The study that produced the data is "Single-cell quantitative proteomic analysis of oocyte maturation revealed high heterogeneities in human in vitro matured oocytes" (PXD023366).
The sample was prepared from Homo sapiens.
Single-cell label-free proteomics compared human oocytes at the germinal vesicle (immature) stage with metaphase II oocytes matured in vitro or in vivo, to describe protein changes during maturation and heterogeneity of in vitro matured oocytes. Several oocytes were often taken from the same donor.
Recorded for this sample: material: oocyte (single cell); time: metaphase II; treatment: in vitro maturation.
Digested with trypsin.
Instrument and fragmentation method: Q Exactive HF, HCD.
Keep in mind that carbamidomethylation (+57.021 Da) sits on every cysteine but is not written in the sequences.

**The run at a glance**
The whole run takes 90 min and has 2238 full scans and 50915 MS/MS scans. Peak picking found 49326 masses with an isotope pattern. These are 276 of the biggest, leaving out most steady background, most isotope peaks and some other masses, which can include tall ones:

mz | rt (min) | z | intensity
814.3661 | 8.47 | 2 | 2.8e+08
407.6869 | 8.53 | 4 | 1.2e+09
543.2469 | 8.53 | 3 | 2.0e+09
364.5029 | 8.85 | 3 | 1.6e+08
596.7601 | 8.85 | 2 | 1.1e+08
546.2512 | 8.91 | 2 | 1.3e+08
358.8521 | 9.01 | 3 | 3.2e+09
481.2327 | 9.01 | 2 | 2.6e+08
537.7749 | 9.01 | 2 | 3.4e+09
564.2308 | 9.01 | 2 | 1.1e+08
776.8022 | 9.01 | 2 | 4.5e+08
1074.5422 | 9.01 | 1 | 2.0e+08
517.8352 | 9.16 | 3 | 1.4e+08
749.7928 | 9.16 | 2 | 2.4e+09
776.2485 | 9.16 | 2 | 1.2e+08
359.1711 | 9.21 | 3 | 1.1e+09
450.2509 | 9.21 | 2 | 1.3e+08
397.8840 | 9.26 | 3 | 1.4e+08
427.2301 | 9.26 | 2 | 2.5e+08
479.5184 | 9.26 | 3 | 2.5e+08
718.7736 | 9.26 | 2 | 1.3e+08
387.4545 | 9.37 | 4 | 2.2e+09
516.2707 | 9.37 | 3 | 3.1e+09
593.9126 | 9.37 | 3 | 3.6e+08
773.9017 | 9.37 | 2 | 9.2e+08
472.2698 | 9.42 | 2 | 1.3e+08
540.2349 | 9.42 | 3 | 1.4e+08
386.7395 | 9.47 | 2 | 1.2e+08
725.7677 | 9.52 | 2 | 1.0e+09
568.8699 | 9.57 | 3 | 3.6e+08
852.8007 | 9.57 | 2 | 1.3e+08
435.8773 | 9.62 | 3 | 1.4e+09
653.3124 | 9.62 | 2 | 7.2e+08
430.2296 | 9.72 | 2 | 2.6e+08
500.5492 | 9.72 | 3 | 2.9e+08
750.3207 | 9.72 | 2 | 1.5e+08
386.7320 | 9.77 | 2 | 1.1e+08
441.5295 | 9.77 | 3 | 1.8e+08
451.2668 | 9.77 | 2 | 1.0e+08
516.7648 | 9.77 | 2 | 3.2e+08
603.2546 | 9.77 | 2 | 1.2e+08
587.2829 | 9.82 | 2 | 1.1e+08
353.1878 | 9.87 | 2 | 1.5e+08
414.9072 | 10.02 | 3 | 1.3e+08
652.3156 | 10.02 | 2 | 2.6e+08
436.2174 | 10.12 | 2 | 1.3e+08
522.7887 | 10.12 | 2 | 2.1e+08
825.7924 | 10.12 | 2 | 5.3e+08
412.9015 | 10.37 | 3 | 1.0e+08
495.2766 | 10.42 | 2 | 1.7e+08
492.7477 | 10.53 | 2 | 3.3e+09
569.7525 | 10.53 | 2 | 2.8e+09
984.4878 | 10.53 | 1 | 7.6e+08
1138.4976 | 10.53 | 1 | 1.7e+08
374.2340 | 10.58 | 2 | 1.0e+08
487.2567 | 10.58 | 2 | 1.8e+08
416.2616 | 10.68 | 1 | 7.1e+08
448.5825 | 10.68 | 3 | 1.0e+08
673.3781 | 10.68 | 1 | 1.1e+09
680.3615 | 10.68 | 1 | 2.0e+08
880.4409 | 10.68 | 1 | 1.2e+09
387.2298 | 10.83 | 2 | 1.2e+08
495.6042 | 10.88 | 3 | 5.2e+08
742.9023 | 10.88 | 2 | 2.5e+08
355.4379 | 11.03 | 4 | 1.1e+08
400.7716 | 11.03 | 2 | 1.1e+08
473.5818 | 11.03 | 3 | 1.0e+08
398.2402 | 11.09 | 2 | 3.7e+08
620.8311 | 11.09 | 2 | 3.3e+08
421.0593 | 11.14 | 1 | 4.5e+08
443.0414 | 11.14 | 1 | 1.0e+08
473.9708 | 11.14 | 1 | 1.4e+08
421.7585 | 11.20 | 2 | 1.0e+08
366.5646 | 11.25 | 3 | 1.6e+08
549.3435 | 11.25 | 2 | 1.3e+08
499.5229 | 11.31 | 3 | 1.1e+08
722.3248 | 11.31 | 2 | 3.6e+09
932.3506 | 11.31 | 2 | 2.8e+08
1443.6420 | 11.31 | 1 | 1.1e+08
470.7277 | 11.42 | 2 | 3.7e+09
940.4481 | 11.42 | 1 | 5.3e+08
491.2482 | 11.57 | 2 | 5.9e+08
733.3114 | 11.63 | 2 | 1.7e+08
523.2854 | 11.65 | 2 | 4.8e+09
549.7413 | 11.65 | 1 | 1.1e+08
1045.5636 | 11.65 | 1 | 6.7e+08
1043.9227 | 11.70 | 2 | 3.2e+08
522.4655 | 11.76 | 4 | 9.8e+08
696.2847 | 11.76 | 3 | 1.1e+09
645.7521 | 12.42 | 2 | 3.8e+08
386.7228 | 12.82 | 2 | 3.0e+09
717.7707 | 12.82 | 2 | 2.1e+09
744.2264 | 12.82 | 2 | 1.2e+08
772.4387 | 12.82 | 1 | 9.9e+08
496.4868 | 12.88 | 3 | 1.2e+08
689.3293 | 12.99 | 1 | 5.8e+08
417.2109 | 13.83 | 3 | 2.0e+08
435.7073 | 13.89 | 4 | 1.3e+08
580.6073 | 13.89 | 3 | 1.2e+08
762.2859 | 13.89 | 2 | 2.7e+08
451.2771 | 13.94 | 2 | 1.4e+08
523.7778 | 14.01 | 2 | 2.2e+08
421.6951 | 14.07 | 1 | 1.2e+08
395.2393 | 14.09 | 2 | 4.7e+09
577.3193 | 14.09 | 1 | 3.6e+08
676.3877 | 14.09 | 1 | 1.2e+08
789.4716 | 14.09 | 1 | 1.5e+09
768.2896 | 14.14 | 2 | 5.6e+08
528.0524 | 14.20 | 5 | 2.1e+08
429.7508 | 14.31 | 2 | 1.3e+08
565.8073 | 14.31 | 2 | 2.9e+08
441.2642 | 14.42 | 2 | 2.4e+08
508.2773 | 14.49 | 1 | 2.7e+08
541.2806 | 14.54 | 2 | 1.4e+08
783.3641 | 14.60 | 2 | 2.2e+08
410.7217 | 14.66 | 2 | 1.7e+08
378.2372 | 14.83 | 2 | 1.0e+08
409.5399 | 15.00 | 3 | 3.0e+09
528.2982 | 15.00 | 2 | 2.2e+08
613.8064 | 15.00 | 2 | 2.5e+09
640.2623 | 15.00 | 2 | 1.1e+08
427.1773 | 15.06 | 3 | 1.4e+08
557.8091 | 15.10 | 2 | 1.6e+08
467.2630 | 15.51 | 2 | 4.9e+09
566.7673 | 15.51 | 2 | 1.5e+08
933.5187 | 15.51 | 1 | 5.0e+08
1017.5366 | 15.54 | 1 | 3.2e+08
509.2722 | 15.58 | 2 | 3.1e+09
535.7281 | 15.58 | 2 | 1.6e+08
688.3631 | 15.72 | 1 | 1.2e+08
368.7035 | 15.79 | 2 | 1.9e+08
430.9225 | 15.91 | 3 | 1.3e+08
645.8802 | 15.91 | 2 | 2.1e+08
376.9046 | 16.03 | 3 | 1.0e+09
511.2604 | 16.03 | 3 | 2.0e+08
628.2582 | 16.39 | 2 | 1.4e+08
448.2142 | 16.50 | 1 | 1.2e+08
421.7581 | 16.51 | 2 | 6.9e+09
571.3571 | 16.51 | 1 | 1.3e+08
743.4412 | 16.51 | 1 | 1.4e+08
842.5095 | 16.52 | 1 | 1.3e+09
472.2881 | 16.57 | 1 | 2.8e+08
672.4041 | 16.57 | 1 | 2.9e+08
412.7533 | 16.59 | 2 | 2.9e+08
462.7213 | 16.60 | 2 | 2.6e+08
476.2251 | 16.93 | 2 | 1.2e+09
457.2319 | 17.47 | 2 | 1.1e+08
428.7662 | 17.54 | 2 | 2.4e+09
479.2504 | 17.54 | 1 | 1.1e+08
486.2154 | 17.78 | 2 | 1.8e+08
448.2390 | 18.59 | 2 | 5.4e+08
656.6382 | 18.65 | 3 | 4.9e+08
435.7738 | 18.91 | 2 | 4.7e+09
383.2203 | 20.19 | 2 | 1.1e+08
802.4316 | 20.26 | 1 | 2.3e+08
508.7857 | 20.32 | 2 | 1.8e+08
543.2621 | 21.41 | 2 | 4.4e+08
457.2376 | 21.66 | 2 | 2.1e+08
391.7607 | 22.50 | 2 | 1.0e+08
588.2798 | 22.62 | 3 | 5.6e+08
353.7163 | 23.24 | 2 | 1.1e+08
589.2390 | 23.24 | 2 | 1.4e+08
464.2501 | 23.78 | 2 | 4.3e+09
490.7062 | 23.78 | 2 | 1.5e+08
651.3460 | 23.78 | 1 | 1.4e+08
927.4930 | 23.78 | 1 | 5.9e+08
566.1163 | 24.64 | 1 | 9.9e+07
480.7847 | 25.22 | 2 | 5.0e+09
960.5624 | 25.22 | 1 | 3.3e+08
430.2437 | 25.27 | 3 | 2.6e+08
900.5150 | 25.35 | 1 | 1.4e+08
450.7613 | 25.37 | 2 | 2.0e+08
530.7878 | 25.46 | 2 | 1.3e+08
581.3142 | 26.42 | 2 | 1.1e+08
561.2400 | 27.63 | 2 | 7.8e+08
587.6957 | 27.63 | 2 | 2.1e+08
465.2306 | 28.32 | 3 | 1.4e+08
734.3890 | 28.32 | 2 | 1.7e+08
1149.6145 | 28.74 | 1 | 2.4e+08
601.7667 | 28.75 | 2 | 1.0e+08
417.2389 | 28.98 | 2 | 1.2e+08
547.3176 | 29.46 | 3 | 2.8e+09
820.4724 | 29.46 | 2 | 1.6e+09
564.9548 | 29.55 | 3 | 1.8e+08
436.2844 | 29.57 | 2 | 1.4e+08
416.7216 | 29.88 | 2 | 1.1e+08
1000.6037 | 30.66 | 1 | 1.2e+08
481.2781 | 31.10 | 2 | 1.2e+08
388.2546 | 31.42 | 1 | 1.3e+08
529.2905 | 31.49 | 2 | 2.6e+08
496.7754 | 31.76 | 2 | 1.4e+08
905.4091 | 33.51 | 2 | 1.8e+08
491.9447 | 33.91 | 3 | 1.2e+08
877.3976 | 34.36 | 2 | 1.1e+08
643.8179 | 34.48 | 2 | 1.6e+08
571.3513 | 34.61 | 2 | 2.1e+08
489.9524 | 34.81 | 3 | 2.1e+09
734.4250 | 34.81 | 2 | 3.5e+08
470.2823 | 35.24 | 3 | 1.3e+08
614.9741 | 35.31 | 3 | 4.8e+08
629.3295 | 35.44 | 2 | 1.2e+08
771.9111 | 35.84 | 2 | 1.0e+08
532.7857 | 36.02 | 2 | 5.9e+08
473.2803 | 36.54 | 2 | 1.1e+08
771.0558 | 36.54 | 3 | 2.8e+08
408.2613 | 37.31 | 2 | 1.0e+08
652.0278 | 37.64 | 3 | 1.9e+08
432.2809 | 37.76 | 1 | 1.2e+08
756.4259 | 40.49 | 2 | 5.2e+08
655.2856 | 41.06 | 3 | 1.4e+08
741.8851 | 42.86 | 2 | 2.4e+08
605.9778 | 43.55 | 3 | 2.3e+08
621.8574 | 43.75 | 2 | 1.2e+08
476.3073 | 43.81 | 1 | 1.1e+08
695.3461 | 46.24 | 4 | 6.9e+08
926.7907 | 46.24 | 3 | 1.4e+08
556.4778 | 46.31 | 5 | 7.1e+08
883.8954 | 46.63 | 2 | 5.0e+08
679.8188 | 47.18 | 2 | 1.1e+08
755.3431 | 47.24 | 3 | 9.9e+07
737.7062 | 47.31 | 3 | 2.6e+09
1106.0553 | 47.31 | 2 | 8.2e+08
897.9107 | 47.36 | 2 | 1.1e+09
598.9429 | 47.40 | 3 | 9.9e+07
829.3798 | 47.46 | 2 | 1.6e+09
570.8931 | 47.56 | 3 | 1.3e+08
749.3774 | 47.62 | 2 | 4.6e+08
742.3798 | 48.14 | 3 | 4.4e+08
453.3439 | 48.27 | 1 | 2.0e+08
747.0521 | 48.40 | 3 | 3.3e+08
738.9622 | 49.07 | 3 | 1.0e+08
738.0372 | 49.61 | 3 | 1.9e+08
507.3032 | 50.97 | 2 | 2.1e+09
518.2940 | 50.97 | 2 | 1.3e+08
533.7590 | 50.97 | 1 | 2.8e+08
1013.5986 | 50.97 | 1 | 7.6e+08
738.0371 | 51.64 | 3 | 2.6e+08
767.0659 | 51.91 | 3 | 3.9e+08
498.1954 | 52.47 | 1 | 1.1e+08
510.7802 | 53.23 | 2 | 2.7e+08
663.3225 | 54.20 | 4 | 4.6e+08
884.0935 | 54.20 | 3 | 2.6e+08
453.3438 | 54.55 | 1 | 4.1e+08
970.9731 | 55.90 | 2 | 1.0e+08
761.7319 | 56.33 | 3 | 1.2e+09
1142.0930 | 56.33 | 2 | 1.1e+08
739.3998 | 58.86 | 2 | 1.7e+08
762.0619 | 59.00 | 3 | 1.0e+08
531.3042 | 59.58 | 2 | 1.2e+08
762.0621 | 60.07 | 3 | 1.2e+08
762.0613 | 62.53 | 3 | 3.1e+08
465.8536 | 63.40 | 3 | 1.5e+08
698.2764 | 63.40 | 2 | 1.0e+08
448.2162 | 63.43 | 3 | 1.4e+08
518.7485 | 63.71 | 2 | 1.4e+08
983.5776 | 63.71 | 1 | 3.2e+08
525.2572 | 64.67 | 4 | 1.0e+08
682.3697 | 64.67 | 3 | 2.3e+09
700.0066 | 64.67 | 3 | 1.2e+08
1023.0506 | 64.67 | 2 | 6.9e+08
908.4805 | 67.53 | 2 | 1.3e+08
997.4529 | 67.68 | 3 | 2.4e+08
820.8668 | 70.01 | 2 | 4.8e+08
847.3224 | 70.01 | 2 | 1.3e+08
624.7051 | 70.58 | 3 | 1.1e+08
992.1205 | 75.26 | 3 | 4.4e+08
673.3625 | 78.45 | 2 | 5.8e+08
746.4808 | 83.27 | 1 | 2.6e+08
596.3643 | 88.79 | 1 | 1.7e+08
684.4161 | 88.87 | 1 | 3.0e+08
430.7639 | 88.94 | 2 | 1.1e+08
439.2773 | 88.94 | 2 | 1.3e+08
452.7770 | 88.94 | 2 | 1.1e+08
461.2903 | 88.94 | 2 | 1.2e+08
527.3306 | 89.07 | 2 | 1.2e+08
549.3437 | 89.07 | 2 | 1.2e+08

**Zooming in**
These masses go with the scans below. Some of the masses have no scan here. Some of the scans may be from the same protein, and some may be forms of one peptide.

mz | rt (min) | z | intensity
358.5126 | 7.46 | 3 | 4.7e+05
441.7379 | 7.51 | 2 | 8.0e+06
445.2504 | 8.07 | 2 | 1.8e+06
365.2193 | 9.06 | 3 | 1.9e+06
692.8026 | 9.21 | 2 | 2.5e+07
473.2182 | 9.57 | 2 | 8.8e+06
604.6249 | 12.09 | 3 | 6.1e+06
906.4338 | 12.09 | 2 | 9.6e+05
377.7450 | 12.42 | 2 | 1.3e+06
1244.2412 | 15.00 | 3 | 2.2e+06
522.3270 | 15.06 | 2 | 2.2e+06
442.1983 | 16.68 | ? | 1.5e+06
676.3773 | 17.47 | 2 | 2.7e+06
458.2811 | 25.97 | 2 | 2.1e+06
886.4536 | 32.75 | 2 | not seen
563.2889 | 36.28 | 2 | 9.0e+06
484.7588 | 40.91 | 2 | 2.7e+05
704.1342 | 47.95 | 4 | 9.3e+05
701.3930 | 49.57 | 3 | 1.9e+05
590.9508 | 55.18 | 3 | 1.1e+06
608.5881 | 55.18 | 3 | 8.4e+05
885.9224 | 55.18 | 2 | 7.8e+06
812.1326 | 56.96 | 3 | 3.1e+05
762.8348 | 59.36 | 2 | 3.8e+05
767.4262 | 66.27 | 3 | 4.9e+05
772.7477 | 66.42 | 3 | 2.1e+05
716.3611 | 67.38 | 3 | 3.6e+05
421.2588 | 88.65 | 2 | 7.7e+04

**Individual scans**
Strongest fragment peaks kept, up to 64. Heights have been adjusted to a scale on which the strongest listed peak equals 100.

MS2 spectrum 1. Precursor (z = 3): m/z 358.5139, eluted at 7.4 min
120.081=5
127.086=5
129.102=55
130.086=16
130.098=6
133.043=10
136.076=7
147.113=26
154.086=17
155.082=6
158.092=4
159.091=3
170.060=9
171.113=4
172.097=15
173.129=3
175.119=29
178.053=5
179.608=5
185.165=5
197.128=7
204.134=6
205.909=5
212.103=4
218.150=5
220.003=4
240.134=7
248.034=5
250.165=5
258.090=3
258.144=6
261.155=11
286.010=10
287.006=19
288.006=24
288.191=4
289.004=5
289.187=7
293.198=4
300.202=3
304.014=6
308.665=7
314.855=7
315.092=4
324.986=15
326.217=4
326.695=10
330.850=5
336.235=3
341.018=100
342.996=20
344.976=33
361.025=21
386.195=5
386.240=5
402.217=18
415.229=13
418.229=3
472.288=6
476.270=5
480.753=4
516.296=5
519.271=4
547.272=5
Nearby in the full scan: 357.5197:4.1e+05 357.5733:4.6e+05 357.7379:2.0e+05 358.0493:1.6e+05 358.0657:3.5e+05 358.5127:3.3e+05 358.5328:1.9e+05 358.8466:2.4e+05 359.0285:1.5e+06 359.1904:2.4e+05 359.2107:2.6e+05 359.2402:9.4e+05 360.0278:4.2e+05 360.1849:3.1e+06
Sequence: KCLPCGPGGK (prob. 90%)
Matched peaks: y1-H2O 129.102, y1-NH3 130.086, imm. C(cam) 133.043, y1 147.113, y4^2 179.608, y2 204.134, y3 261.155, b3 402.217, y5 415.229

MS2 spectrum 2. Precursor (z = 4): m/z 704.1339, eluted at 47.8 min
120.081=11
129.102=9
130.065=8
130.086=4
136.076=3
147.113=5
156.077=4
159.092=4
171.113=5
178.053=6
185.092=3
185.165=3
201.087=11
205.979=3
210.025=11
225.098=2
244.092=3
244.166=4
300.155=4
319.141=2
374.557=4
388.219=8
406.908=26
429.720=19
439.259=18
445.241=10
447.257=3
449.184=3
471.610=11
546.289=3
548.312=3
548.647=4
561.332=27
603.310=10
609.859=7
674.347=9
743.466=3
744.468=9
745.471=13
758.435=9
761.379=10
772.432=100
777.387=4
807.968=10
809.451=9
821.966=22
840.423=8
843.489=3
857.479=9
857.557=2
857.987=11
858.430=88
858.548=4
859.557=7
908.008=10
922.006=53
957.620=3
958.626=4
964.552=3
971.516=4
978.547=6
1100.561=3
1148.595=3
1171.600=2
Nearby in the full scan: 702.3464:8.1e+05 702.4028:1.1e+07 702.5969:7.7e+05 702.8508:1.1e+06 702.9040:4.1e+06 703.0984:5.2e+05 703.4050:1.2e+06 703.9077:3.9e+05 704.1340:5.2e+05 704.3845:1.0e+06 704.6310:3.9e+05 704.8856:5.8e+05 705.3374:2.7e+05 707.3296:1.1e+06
Sequence: RFIPRPPSVAPPPMVAEIPSAGTGPGSK (prob. 99%)
Matched peaks: imm. F 120.081, y1-H2O 129.102, y1-NH3 130.086, y1 147.113, int VA 171.113, int PS 185.092, int AE 201.087, int VAE 300.155, b10^3 374.557, y4 388.219, b11^3 406.908, y10^2 429.720, b12^3 439.259, y5 445.241, b13^3 471.610, y6 546.289, b15^3 548.312, b15^3+i 548.647, b10^2 561.332, y7 603.310, b11^2 609.859, y8 674.347, y9 761.379, b14^2 772.432, b15^2 821.966, y10-H2O 840.423, b16^2 857.479, b16^2+i 857.987, y10 858.430, b17^2 922.006, y11 971.516, b18^2 978.547, y12 1100.561, y13 1171.600

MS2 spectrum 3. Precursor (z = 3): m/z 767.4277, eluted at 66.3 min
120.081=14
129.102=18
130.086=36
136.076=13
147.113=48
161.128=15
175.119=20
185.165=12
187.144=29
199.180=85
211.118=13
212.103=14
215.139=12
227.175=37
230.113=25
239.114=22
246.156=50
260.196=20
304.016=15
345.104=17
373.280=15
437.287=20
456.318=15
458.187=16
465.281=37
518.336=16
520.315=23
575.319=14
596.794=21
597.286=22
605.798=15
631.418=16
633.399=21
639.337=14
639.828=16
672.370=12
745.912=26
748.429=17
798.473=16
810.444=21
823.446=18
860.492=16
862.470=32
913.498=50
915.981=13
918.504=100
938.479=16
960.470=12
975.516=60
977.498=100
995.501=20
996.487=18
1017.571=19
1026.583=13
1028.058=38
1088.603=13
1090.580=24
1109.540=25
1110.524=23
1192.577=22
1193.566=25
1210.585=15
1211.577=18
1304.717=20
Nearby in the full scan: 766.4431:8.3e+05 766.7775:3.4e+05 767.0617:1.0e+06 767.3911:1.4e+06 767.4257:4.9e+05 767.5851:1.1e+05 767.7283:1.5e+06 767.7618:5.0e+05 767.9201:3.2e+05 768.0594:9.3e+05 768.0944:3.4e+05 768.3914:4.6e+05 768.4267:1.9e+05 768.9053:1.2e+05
Sequence: LLSRPQDVLEGVVLSPSLEAR, carrying a sodium ion in place of a proton (+21.982 Da) at an undetermined site (prob. 40%)
Matched peaks: y1 175.119, a2 199.180, b2 227.175, y2 246.156, y5 575.319, y6 672.370, y14^2 745.912, b7 810.444, y17^2 915.981, b19^2 1028.058

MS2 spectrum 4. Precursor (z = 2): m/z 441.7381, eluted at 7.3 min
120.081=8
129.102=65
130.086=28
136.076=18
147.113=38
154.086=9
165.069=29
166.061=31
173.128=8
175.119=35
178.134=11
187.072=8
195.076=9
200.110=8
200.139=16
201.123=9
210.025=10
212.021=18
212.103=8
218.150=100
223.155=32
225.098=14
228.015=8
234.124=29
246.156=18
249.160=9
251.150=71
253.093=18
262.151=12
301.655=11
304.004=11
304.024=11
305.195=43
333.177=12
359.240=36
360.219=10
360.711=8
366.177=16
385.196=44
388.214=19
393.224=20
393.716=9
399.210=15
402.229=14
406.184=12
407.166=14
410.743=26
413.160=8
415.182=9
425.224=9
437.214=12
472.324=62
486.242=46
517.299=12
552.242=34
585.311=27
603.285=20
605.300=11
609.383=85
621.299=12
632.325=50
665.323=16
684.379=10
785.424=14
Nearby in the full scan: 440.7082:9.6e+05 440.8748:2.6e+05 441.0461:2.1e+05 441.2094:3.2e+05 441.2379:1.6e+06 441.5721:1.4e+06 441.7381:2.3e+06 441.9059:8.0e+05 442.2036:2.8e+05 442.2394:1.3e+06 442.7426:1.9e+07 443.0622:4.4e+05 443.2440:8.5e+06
Sequence: LHDALDAK (prob. 99%)
Matched peaks: y1-H2O 129.102, y1-NH3 130.086, y1 147.113, y2-H2O 200.139, y2-NH3 201.123, y2 218.150, a2 223.155, b2 251.150, y3 333.177, b3 366.177, y7^2 385.196, int DALD 415.182, b4 437.214, y5 517.299, y6 632.325, b6 665.323

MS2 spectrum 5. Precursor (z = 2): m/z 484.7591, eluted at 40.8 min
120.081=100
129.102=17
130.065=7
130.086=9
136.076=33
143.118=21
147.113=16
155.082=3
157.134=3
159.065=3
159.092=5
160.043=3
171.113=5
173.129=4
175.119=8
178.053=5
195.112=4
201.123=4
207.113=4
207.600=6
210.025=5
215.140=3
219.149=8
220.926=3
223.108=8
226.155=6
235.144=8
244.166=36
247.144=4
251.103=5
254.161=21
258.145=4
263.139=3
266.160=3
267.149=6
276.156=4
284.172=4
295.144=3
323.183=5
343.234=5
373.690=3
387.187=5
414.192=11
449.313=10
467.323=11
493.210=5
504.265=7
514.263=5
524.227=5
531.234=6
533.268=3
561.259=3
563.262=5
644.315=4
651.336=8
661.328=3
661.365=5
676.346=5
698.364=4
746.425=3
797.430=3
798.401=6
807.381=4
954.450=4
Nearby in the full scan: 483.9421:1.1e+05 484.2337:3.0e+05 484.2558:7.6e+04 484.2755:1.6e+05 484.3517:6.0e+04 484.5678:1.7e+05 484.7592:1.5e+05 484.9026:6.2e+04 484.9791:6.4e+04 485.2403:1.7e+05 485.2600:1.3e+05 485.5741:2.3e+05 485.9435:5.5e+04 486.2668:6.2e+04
Sequence: GLFFVEEK (prob. 99%)
Matched peaks: imm. F 120.081, y1-H2O 129.102, y1-NH3 130.086, a2 143.118, y1 147.113, b2 171.113, y2-H2O 258.145, y2 276.156, y3-H2O 387.187, y4 504.265, y5 651.336, y6 798.401
Likely co-fragmented peptide: FSYVFYLSCHK [z=3] - y2 284.172, y4 531.234, y5 644.315, y6 807.381, y7 954.450

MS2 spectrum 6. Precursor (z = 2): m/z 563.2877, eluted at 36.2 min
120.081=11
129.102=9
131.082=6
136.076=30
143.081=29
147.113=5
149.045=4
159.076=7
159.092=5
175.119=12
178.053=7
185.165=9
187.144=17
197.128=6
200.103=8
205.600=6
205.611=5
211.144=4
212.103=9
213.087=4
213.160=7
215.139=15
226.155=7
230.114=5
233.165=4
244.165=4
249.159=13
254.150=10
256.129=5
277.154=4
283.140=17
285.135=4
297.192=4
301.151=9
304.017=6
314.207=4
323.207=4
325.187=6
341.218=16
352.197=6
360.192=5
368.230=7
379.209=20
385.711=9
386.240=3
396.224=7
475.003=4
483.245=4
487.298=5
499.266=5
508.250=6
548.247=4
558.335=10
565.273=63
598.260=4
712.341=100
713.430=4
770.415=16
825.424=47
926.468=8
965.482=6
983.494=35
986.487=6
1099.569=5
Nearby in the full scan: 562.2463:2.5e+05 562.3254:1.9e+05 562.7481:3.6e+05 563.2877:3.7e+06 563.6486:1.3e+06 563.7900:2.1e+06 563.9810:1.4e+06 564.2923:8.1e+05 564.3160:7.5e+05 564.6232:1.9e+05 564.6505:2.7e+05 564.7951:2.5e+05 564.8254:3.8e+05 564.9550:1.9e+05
Sequence: AAGTLFGEGFR (prob. 99%)
Matched peaks: imm. F 120.081, int GT-CO 131.082, b2 143.081, int GT 159.076, y1 175.119, int TL-CO 187.144, int TL-H2O 197.128, b3 200.103, int AGT-H2O 212.103, int TL 215.139, int AGT 230.114, y5^2 283.140, b4 301.151, y3 379.209, b5-H2O 396.224, y9-H2O^2 483.245, y4 508.250, y5-NH3 548.247, y5 565.273, y6 712.341, y7 825.424, y8 926.468, y9-H2O 965.482, y9 983.494
Likely co-fragmented peptide: LYTLVLTDPDAPSRK [z=3] - y1 147.113, b2 277.154, y4 487.298, y5 558.335, y7 770.415, y9 986.487, y10 1099.569

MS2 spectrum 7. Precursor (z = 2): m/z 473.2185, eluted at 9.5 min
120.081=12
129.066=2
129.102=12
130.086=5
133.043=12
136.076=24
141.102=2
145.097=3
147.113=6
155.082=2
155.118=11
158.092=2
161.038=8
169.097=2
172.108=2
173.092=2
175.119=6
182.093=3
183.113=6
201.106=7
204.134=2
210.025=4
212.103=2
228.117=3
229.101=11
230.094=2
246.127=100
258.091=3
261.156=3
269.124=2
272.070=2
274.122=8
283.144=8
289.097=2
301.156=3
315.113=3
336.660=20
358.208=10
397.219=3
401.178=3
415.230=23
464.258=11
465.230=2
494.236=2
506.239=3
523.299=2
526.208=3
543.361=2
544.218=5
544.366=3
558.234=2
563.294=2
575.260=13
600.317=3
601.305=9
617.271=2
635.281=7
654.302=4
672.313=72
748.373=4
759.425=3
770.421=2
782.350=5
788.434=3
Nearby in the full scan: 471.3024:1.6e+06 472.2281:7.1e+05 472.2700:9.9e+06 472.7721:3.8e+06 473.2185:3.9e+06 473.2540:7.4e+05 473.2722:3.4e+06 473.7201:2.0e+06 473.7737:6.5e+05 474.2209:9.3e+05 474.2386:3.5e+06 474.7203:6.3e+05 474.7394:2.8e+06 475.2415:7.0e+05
Compared with scan 1, the neutral mass is about 128.10 Da lighter. The peaks in common include scan 1's y1, y2, y3 and y5. Shifted by that mass: scan 1's b3 to 274.122 (b2 here).
Sequence: CLPCGPGGK (prob. 99%)
Matched peaks: y1-H2O 129.102, y1-NH3 130.086, a1 133.043, y1 147.113, int GP 155.082, y2 204.134, int GPG 212.103, int PC-CO 230.094, a2 246.127, int PC 258.091, y3 261.156, int GPGG 269.124, b2 274.122, int PCG 315.113, y7^2 336.660, y4 358.208, y5 415.230, int PCGPGG 526.208, y6-NH3 558.234, y6 575.260, y7 672.313

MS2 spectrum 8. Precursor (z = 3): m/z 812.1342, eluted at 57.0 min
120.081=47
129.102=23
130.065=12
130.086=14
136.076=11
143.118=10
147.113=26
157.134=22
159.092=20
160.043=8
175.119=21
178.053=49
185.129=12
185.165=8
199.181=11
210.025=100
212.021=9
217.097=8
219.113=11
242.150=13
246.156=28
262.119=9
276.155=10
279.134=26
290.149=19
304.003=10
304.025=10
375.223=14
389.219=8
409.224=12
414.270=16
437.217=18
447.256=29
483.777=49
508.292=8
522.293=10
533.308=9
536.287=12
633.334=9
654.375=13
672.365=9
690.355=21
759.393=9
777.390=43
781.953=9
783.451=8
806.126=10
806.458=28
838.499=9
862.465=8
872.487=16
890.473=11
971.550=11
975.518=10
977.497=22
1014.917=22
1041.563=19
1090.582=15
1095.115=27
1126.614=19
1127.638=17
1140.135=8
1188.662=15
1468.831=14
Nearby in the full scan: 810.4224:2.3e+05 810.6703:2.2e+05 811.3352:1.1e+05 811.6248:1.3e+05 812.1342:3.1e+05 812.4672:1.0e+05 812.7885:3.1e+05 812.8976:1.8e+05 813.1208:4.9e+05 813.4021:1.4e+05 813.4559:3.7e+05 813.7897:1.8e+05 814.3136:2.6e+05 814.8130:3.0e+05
Sequence: RLLSRPQDVLEGVVLSPSLEAR (prob. 90%)
Matched peaks: y1 175.119, y2 246.156, b8^2 483.777, b9^2 533.308, b11^2 654.375, y6 672.365, y7 759.393, b14^2 781.953, parent-H2O^3 806.126, parent-NH3^3 806.458, b15^2 838.499, y8 872.487, y9 971.550, b20^2 1095.115, y11 1127.638, y14 1468.831

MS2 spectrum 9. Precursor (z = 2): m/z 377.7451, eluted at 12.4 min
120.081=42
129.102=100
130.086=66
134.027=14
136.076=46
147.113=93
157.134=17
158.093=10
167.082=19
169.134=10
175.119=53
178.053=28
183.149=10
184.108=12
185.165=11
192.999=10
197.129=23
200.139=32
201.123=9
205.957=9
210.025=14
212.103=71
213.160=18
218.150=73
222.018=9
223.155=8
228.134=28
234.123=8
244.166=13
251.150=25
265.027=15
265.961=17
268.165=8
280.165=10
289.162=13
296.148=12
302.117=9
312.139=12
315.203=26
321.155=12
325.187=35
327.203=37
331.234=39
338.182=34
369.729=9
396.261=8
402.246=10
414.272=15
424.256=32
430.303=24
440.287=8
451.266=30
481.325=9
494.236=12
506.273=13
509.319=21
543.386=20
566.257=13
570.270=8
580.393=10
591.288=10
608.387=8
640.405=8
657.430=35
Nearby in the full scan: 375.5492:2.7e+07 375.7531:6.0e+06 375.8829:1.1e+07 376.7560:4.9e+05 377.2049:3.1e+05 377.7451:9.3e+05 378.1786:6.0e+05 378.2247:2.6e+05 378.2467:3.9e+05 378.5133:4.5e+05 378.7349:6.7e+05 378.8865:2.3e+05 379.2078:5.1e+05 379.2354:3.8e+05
Sequence: PNIVIAK (prob. 99%)
Matched peaks: y1-H2O 129.102, y1-NH3 130.086, y1 147.113, a2 184.108, y2-H2O 200.139, y2-NH3 201.123, b2 212.103, y2 218.150, b3 325.187, int NIV 327.203, y3 331.234, a4 396.261, b4 424.256, y4 430.303, int NIVI 440.287, y5 543.386, y6-NH3 640.405, y6 657.430

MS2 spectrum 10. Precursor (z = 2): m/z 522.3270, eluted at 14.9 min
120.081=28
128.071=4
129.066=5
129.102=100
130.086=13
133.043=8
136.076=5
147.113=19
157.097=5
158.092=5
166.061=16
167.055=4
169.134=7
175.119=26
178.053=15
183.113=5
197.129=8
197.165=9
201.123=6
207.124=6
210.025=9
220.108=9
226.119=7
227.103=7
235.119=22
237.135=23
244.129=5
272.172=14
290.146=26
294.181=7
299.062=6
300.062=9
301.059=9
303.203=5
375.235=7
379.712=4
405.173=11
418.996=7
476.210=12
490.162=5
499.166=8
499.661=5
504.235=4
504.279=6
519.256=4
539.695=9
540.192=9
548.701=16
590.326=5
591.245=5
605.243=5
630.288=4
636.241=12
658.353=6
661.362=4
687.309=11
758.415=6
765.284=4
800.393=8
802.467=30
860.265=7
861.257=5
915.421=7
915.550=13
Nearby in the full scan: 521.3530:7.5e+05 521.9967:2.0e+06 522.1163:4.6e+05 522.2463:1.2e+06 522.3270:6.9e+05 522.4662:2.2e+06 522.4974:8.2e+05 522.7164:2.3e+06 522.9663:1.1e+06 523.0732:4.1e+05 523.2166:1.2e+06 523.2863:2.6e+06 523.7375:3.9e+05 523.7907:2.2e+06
Sequence: KIGLETVGVK (prob. 90%)
Matched peaks: y1-H2O 129.102, y1-NH3 130.086, y1 147.113, y3 303.203, y8 802.467, y9 915.550

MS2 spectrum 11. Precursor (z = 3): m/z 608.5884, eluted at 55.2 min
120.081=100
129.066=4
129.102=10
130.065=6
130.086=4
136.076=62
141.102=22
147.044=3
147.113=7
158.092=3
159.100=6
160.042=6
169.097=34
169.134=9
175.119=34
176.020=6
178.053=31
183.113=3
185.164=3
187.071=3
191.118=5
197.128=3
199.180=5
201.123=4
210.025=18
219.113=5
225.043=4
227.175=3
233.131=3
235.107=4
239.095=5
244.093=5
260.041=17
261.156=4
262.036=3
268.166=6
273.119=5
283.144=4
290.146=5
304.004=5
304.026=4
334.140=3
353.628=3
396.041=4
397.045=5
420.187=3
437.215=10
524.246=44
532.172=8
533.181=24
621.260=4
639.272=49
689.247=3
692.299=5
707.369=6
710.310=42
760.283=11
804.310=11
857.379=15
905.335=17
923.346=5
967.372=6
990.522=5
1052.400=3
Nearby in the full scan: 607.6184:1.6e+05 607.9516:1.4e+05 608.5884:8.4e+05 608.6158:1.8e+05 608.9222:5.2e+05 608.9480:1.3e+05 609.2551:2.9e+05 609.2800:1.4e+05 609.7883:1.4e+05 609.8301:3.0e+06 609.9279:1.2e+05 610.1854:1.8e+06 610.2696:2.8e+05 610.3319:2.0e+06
Sequence: APVPTGEVYFADSFDR with an iron(III) ion in place of three protons (+52.911 Da); the site is not settled (prob. 90%)
Matched peaks: imm. F 120.081, imm. Y 136.076, a2 141.102, y1-NH3 158.092, b2 169.097, int PV-CO 169.134, y1 175.119, int AD 187.071, int PV 197.128, y3^2 219.113, int SF 235.107, b3 268.166, y2-NH3 273.119, y2 290.146, int FAD 334.140, y3-NH3 420.187, y3 437.215, y4 524.246, y5-H2O 621.260, y5 639.272, y6-H2O 692.299, y6 710.310, b8 804.310, y7 857.379, b9 967.372

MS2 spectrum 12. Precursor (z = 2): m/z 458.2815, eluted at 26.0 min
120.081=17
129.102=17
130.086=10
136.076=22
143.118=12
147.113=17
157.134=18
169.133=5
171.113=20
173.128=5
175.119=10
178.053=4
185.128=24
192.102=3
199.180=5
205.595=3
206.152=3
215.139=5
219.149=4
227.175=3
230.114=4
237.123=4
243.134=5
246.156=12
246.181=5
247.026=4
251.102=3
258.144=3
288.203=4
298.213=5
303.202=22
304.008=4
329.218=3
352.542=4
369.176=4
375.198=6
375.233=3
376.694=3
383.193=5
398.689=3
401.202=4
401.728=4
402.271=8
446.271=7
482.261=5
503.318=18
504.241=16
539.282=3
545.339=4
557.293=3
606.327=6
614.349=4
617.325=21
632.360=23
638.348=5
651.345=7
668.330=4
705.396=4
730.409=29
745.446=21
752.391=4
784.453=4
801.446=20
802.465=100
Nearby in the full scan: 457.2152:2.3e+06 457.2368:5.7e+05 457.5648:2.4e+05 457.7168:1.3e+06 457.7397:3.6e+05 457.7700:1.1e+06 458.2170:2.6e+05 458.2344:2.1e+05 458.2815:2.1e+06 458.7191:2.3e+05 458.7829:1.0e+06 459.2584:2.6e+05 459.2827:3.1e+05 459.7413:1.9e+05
Compared with scan 10, this peptide measures about 128.09 Da lighter. The peaks in common include scan 10's y1, y3 and y8.
Sequence: IGLETVGVK (prob. 99%)
Matched peaks: y1-H2O 129.102, y1-NH3 130.086, a2 143.118, y1 147.113, b2 171.113, int LE-CO 215.139, int LE 243.134, y2 246.181, int TVG 258.144, y3 303.202, int GLET 401.202, y4 402.271, y5 503.318, y6-H2O 614.349, y6 632.360, y7 745.446, y8-H2O 784.453, y8 802.465

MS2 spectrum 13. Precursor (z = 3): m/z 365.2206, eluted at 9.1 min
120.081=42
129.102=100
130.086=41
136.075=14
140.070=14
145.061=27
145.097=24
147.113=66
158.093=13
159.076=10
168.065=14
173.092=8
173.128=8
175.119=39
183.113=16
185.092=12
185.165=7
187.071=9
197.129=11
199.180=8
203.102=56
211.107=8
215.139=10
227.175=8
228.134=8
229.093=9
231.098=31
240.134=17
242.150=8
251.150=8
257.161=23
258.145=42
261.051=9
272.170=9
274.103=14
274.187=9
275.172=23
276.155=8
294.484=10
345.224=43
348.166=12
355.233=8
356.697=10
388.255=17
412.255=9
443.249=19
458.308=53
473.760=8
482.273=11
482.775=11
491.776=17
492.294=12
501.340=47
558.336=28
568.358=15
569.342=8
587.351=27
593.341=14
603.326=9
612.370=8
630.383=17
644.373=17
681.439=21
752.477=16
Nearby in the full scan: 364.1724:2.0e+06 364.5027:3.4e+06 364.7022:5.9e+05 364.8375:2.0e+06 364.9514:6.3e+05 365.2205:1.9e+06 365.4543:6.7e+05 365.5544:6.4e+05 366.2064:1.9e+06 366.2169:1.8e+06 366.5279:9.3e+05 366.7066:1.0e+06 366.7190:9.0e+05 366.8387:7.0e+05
Sequence: LNNAIRPPAK (prob. 99%)
Matched peaks: y1-H2O 129.102, y1-NH3 130.086, y1 147.113, b2-NH3 211.107, b2 228.134, y4 412.255, y9-NH3^2 482.273, y9-NH3^2+i 482.775, y5 568.358, y6 681.439, y7 752.477

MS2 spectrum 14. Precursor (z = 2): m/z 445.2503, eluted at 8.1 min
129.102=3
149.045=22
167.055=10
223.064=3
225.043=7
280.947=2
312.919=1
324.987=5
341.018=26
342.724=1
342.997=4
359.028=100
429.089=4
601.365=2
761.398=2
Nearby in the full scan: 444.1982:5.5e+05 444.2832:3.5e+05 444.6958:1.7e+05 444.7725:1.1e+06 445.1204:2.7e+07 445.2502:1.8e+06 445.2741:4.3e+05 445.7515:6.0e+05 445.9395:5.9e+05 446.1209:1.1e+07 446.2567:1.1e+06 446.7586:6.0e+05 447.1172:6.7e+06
Sequence: KCLEIAR (prob. 90%)
Matched peaks: y5 601.365, y6 761.398

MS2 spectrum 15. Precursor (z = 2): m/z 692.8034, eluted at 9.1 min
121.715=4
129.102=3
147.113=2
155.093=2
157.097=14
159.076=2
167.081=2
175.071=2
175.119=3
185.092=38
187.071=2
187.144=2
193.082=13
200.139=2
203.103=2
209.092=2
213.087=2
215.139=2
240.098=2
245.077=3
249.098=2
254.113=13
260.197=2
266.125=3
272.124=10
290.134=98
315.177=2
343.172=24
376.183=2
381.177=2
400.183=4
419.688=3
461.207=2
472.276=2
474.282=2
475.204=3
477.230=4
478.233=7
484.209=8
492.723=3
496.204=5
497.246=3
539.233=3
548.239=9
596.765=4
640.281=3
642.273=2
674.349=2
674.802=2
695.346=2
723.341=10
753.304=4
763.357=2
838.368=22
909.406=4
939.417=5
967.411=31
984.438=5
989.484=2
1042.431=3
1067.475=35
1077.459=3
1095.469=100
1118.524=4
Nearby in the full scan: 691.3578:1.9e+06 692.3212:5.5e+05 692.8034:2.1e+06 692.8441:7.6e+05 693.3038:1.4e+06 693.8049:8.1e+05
Sequence: GERPGPEDEQPSS (prob. 99%)
Matched peaks: int PS-CO 157.097, a2 159.076, int PS-H2O 167.081, y2-H2O 175.071, int PS 185.092, b2 187.071, y2 193.082, int ED 245.077, y3-H2O 272.124, y3 290.134, a3 315.177, b3 343.172, int PGPE 381.177, y4-H2O 400.183, b8^2 419.688, b9-H2O^2 475.204, b9^2 484.209, int PGPED 496.204, b5 497.246, b10-H2O^2 539.233, b10^2 548.239, b11^2 596.765, b12^2 640.281, a7 695.346, b7 723.341, b8 838.368, a9 939.417, b9 967.411, y10 1042.431, a10 1067.475, b10-H2O 1077.459, b10 1095.469

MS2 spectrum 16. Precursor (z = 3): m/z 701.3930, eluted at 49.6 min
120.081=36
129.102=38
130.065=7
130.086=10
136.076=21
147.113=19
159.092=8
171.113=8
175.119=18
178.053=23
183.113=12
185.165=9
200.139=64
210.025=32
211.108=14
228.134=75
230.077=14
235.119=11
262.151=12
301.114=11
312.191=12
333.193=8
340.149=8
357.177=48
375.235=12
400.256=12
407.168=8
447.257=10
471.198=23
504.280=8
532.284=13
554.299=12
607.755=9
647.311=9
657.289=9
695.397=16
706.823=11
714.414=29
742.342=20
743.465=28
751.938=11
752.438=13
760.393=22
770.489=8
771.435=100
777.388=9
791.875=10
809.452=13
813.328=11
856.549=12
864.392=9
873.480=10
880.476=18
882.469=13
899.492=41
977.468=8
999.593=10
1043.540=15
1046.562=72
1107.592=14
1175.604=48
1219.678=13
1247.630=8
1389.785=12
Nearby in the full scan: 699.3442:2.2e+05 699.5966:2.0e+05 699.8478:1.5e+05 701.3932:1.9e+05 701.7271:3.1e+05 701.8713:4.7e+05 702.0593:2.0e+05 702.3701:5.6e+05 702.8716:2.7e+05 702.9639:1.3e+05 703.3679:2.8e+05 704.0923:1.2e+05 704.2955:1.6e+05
Sequence: VN(+0.98)NASLIGLGYTQTLRPGVK (prob. 70%); or VNN(+0.98)ASLIGLGYTQTLRPGVK (prob. 15%)
Matched peaks, taking the likeliest candidate: y1-H2O 129.102, y1-NH3 130.086, imm. Y 136.076, y1 147.113, y4 400.256, y13^2 695.397, y14^2 751.938, y14^2+i 752.438, y7 770.489, y9 999.593, y11 1219.678, y13 1389.785

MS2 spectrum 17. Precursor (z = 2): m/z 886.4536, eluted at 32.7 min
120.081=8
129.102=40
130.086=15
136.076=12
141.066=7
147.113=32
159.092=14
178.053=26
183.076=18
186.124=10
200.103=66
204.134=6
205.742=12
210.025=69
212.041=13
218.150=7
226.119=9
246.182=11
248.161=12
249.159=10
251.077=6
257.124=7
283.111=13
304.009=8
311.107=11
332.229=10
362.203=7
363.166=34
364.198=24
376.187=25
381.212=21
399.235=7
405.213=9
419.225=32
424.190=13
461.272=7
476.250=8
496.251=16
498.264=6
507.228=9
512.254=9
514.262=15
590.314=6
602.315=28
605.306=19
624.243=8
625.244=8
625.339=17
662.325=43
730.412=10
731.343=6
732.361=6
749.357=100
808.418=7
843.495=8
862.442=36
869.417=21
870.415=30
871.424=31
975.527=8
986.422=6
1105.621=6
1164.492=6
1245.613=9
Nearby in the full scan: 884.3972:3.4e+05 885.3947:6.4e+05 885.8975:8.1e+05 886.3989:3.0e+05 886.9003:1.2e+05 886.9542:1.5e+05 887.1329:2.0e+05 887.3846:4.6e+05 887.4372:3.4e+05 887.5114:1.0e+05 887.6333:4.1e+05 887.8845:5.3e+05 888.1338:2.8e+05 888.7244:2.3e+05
Sequence: M(+15.99)YLNEYVLKPATEGK (prob. 90%)
Matched peaks: y1-H2O 129.102, y1-NH3 130.086, imm. Y 136.076, y1 147.113, y2-H2O 186.124, y2 204.134, a2 283.111, b2 311.107, b3 424.190, y6 602.315, y7 730.412, y8 843.495, y10 1105.621

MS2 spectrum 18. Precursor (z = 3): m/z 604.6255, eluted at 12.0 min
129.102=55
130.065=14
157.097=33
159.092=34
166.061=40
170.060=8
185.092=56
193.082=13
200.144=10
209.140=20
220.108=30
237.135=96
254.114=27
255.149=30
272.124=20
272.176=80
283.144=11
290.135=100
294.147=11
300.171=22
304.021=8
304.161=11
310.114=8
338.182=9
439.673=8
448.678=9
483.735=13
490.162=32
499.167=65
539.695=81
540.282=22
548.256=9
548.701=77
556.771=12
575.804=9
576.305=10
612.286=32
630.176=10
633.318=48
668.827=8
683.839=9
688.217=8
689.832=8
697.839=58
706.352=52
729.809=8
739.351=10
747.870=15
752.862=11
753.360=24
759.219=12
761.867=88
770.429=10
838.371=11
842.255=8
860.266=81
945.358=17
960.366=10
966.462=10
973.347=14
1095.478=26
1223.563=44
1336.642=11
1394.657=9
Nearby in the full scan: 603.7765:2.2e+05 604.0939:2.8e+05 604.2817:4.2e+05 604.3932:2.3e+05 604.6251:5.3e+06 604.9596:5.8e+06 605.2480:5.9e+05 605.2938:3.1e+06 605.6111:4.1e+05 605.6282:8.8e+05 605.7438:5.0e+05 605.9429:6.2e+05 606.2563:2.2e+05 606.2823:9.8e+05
Relative to scan 15, the neutral mass is about 427.26 Da heavier. Recurring here: scan 15's y2 and y3. Shifted by that mass, divided by the ion's charge: that scan's b3 to 770.429 (b6 here), b8^2 to 633.318 (b11^2 here), b9^2 to 697.839 (b12^2 here), b10^2 to 761.867 (b13^2 here).
Sequence: WLKGERPGPEDEQPSS (prob. 90%)
Matched peaks: imm. W 159.092, y2 193.082, y3-H2O 272.124, a2 272.176, y3 290.135, b2 300.171, b10^2 575.804, b10^2+i 576.305, b11^2 633.318, b12^2 697.839, b13-H2O^2 752.862, b13-NH3^2 753.360, b13^2 761.867, b6 770.429

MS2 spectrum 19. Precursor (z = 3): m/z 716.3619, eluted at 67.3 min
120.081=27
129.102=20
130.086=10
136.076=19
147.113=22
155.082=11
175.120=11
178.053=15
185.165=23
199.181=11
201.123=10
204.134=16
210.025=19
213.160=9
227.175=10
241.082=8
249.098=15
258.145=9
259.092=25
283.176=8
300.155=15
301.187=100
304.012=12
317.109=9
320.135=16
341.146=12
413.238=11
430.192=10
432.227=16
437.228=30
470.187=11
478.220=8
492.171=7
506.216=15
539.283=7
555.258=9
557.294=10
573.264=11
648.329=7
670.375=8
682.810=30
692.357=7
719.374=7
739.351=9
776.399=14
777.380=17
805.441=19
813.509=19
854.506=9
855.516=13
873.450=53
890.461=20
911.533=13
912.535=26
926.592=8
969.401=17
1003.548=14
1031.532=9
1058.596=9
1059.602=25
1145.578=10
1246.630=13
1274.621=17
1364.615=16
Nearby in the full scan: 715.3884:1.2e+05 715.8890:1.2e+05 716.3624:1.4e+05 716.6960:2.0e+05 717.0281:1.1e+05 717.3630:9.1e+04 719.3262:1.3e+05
Sequence: SGLGELILPENEPGSSIMPGK with a sodium ion in place of a proton (+21.982 Da); the site is not settled (prob. 90%)
Matched peaks: y1-H2O 129.102, y1-NH3 130.086, y1 147.113, y2 204.134, b3 258.145, y3-H2O 283.176, int LGE 300.155, y3 301.187, int NEP 341.146, int LGEL 413.238, y4 432.227, y9^2 437.228, int PE(+21.98)NE 492.171, b6-H2O 539.283, b6 557.294, b7 670.375, y13^2 682.810, y7 719.374, y14^2 739.351, y8 776.399, y9 873.450, a10 1003.548, b10 1031.532, b11 1145.578, a12 1246.630, b12 1274.621, y13 1364.615

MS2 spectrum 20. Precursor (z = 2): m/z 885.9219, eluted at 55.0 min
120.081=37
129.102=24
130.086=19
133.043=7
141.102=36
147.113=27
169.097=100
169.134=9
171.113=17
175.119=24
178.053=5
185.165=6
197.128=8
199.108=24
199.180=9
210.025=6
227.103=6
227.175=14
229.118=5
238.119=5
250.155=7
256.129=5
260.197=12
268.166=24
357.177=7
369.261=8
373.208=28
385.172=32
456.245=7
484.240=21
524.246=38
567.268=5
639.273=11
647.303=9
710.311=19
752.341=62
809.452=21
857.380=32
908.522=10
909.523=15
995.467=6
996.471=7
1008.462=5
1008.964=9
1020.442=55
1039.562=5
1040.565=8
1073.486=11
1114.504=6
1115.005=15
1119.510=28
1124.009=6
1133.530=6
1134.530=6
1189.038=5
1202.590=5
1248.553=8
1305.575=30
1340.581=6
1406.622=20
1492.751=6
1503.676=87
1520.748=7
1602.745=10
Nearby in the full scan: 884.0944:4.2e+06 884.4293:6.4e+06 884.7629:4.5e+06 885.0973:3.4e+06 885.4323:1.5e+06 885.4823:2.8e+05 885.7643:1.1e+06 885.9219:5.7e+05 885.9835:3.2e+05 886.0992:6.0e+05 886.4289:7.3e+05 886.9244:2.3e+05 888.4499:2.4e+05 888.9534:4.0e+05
Against scan 11, the neutral mass is about 52.91 Da lighter. Shared peaks include scan 11's b2, b3, y1, y4, y5, y6 and y7.
Sequence: APVPTGEVYFADSFDR (prob. 99%)
Matched peaks: imm. F 120.081, a2 141.102, b2 169.097, int PV-CO 169.134, int PT-CO 171.113, y1 175.119, int PV 197.128, int PT 199.108, int EV 229.118, int PTG-H2O 238.119, b3-H2O 250.155, int PTG 256.129, b3 268.166, int PTGE 385.172, int PTGEV 484.240, y4 524.246, y5 639.273, int PTGEVY 647.303, y6 710.311, y13^2 752.341, y7 857.380, y8 1020.442, y9 1119.510, y10 1248.553, y11 1305.575, y12 1406.622, y13 1503.676, y14 1602.745

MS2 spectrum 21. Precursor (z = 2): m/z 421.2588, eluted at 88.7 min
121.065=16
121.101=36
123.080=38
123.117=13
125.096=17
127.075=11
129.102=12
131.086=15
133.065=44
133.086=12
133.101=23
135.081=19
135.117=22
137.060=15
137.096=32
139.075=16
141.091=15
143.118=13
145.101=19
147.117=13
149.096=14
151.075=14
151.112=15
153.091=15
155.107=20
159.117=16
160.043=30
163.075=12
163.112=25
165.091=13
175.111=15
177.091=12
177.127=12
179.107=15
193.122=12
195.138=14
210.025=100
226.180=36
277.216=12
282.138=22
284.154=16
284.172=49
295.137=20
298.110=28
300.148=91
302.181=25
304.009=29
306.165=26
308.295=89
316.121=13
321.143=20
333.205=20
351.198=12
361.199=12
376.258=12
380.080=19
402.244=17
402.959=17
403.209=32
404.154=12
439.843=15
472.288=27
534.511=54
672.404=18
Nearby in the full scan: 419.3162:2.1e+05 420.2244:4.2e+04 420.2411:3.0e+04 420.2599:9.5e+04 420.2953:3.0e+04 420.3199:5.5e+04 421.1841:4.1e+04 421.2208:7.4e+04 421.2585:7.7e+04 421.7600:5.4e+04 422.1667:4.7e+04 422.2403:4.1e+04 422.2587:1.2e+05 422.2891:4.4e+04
Sequence: unidentified

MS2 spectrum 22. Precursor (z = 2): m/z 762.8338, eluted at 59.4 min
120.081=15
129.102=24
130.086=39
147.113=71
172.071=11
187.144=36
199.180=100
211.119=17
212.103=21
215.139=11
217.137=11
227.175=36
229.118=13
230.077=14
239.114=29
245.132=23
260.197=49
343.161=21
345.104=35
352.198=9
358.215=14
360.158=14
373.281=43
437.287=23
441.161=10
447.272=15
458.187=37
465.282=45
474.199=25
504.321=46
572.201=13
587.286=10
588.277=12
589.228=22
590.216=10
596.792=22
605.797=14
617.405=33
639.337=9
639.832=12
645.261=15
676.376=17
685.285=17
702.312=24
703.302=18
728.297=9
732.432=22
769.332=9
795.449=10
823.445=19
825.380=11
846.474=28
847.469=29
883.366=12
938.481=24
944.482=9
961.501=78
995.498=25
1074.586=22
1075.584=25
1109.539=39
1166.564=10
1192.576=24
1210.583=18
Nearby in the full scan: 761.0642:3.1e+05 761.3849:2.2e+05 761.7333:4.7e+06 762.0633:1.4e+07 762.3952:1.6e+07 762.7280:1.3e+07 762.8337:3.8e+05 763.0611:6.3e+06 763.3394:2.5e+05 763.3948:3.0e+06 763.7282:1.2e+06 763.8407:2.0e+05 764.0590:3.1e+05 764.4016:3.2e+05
Sequence: unknown
Some peaks fit a peptide that may have been co-isolated: IITHPNFNGNTLDNDIMLIK [z=3] - y1 147.113, b2 227.175, y2 260.197, y3 373.281, b4 465.282, y4 504.321, y5 617.405, b6 676.376, y6 732.432, b7 823.445, y7 846.474, y8 961.501, y9 1074.586

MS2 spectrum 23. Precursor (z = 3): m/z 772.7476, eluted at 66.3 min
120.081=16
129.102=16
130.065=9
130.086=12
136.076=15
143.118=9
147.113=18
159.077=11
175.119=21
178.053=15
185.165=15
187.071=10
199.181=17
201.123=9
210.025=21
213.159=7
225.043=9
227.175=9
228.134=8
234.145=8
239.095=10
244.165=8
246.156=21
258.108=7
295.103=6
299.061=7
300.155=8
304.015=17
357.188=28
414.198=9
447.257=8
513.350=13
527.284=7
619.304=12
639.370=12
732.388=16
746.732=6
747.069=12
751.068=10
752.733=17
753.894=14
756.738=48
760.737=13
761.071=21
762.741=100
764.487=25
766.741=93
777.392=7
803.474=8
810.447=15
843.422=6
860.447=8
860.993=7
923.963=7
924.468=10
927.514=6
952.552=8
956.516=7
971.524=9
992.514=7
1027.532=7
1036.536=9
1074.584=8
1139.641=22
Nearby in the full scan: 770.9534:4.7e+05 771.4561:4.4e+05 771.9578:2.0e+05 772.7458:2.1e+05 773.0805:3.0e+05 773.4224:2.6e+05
Sequence: LLSRPQDVLEGVVLSPSLEAR, carrying a calcium ion in place of two protons (+37.947 Da) at an undetermined site (prob. 35%)
Matched peaks: y1 175.119, a2 199.181, b2 227.175, y2 246.156, y3-H2O 357.188, y14^2 753.894, parent-H2O^3 766.741, b7 810.447, y17^2 923.963, y17^2+i 924.468, b18^2 971.524, b19-NH3^2 1027.532

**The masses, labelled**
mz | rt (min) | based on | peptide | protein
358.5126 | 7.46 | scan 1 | KCLPCGPGGK | OXT
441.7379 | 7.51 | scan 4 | LHDALDAK | FH
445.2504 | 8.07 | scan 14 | KCLEIAR | ATAD3C
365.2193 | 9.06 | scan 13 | LNNAIRPPAK | MTMR3
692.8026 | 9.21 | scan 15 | GERPGPEDEQPSS | ATAD3C
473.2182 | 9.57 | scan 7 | CLPCGPGGK | OXT (or a close relative)
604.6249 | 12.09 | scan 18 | WLKGERPGPEDEQPSS | ATAD3C
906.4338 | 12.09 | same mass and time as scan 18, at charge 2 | WLKGERPGPEDEQPSS | ATAD3C
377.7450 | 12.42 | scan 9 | PNIVIAK | PDIA3
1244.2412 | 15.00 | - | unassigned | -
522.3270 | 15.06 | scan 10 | KIGLETVGVK | TXNRD1
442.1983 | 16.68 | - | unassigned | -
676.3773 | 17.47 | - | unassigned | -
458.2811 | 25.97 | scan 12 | IGLETVGVK | TXNRD1
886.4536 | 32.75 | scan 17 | M(+15.99)YLNEYVLKPATEGK | ATAD3C
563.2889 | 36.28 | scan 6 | AAGTLFGEGFR | ATAD3C
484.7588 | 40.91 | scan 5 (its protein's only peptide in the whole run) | GLFFVEEK | PRR5L (rests on one peptide)
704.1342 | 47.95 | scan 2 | RFIPRPPSVAPPPMVAEIPSAGTGPGSK | YBX2
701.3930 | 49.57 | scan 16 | VN(+0.98)NASLIGLGYTQTLRPGVK (site uncertain) | VDAC3
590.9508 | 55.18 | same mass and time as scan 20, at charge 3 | APVPTGEVYFADSFDR | CANX
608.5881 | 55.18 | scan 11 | APVPTGEVYFADSFDR with an iron(III) ion in place of three protons (+52.911 Da) (unlocalised) | CANX
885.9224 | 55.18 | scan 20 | APVPTGEVYFADSFDR | CANX
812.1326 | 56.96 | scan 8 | RLLSRPQDVLEGVVLSPSLEAR | ATAD3C (or a close relative)
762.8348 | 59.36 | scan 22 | unassigned | -
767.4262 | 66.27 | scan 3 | LLSRPQDVLEGVVLSPSLEAR with a sodium ion in place of a proton (+21.982 Da); the site is not settled (only a guess) | ATAD3C (or a close relative), if the peptide is right
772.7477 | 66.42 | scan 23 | LLSRPQDVLEGVVLSPSLEAR plus a calcium ion in place of two protons (+37.947 Da), site not determined (only a guess) | ATAD3C (or a close relative), if the peptide is right
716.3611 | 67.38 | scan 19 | SGLGELILPENEPGSSIMPGK + a sodium ion in place of a proton (+21.982 Da) (site open) | FH
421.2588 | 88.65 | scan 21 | unassigned | -

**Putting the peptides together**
- Scans 1 and 7: 2 peptides of Oxytocin-neurophysin 1 (OXT, P01178). These scans cover residues 40-49 of its 125 residues. 1 of the peptides could also come from a close relative.
- Scans 4 and 19: 2 peptides of Fumarate hydratase, mitochondrial (FH, P07954). These scans cover residues 214-221 and 351-371 of its 510 residues.
- Scans 6, 8, 14, 15, 17 and 18: 6 peptides of ATPase family AAA domain-containing protein 3C (ATAD3C, Q5T2N8). These scans cover residues 52-62, 131-152, 312-326, 339-345 and 396-411 of its 411 residues. 1 of the peptides could also come from a close relative. Scans 3 and 23 may belong here too.
- Scans 10 and 12: 2 peptides of Thioredoxin reductase 1, cytoplasmic (TXNRD1, Q16881). These scans cover residues 449-458 of its 649 residues.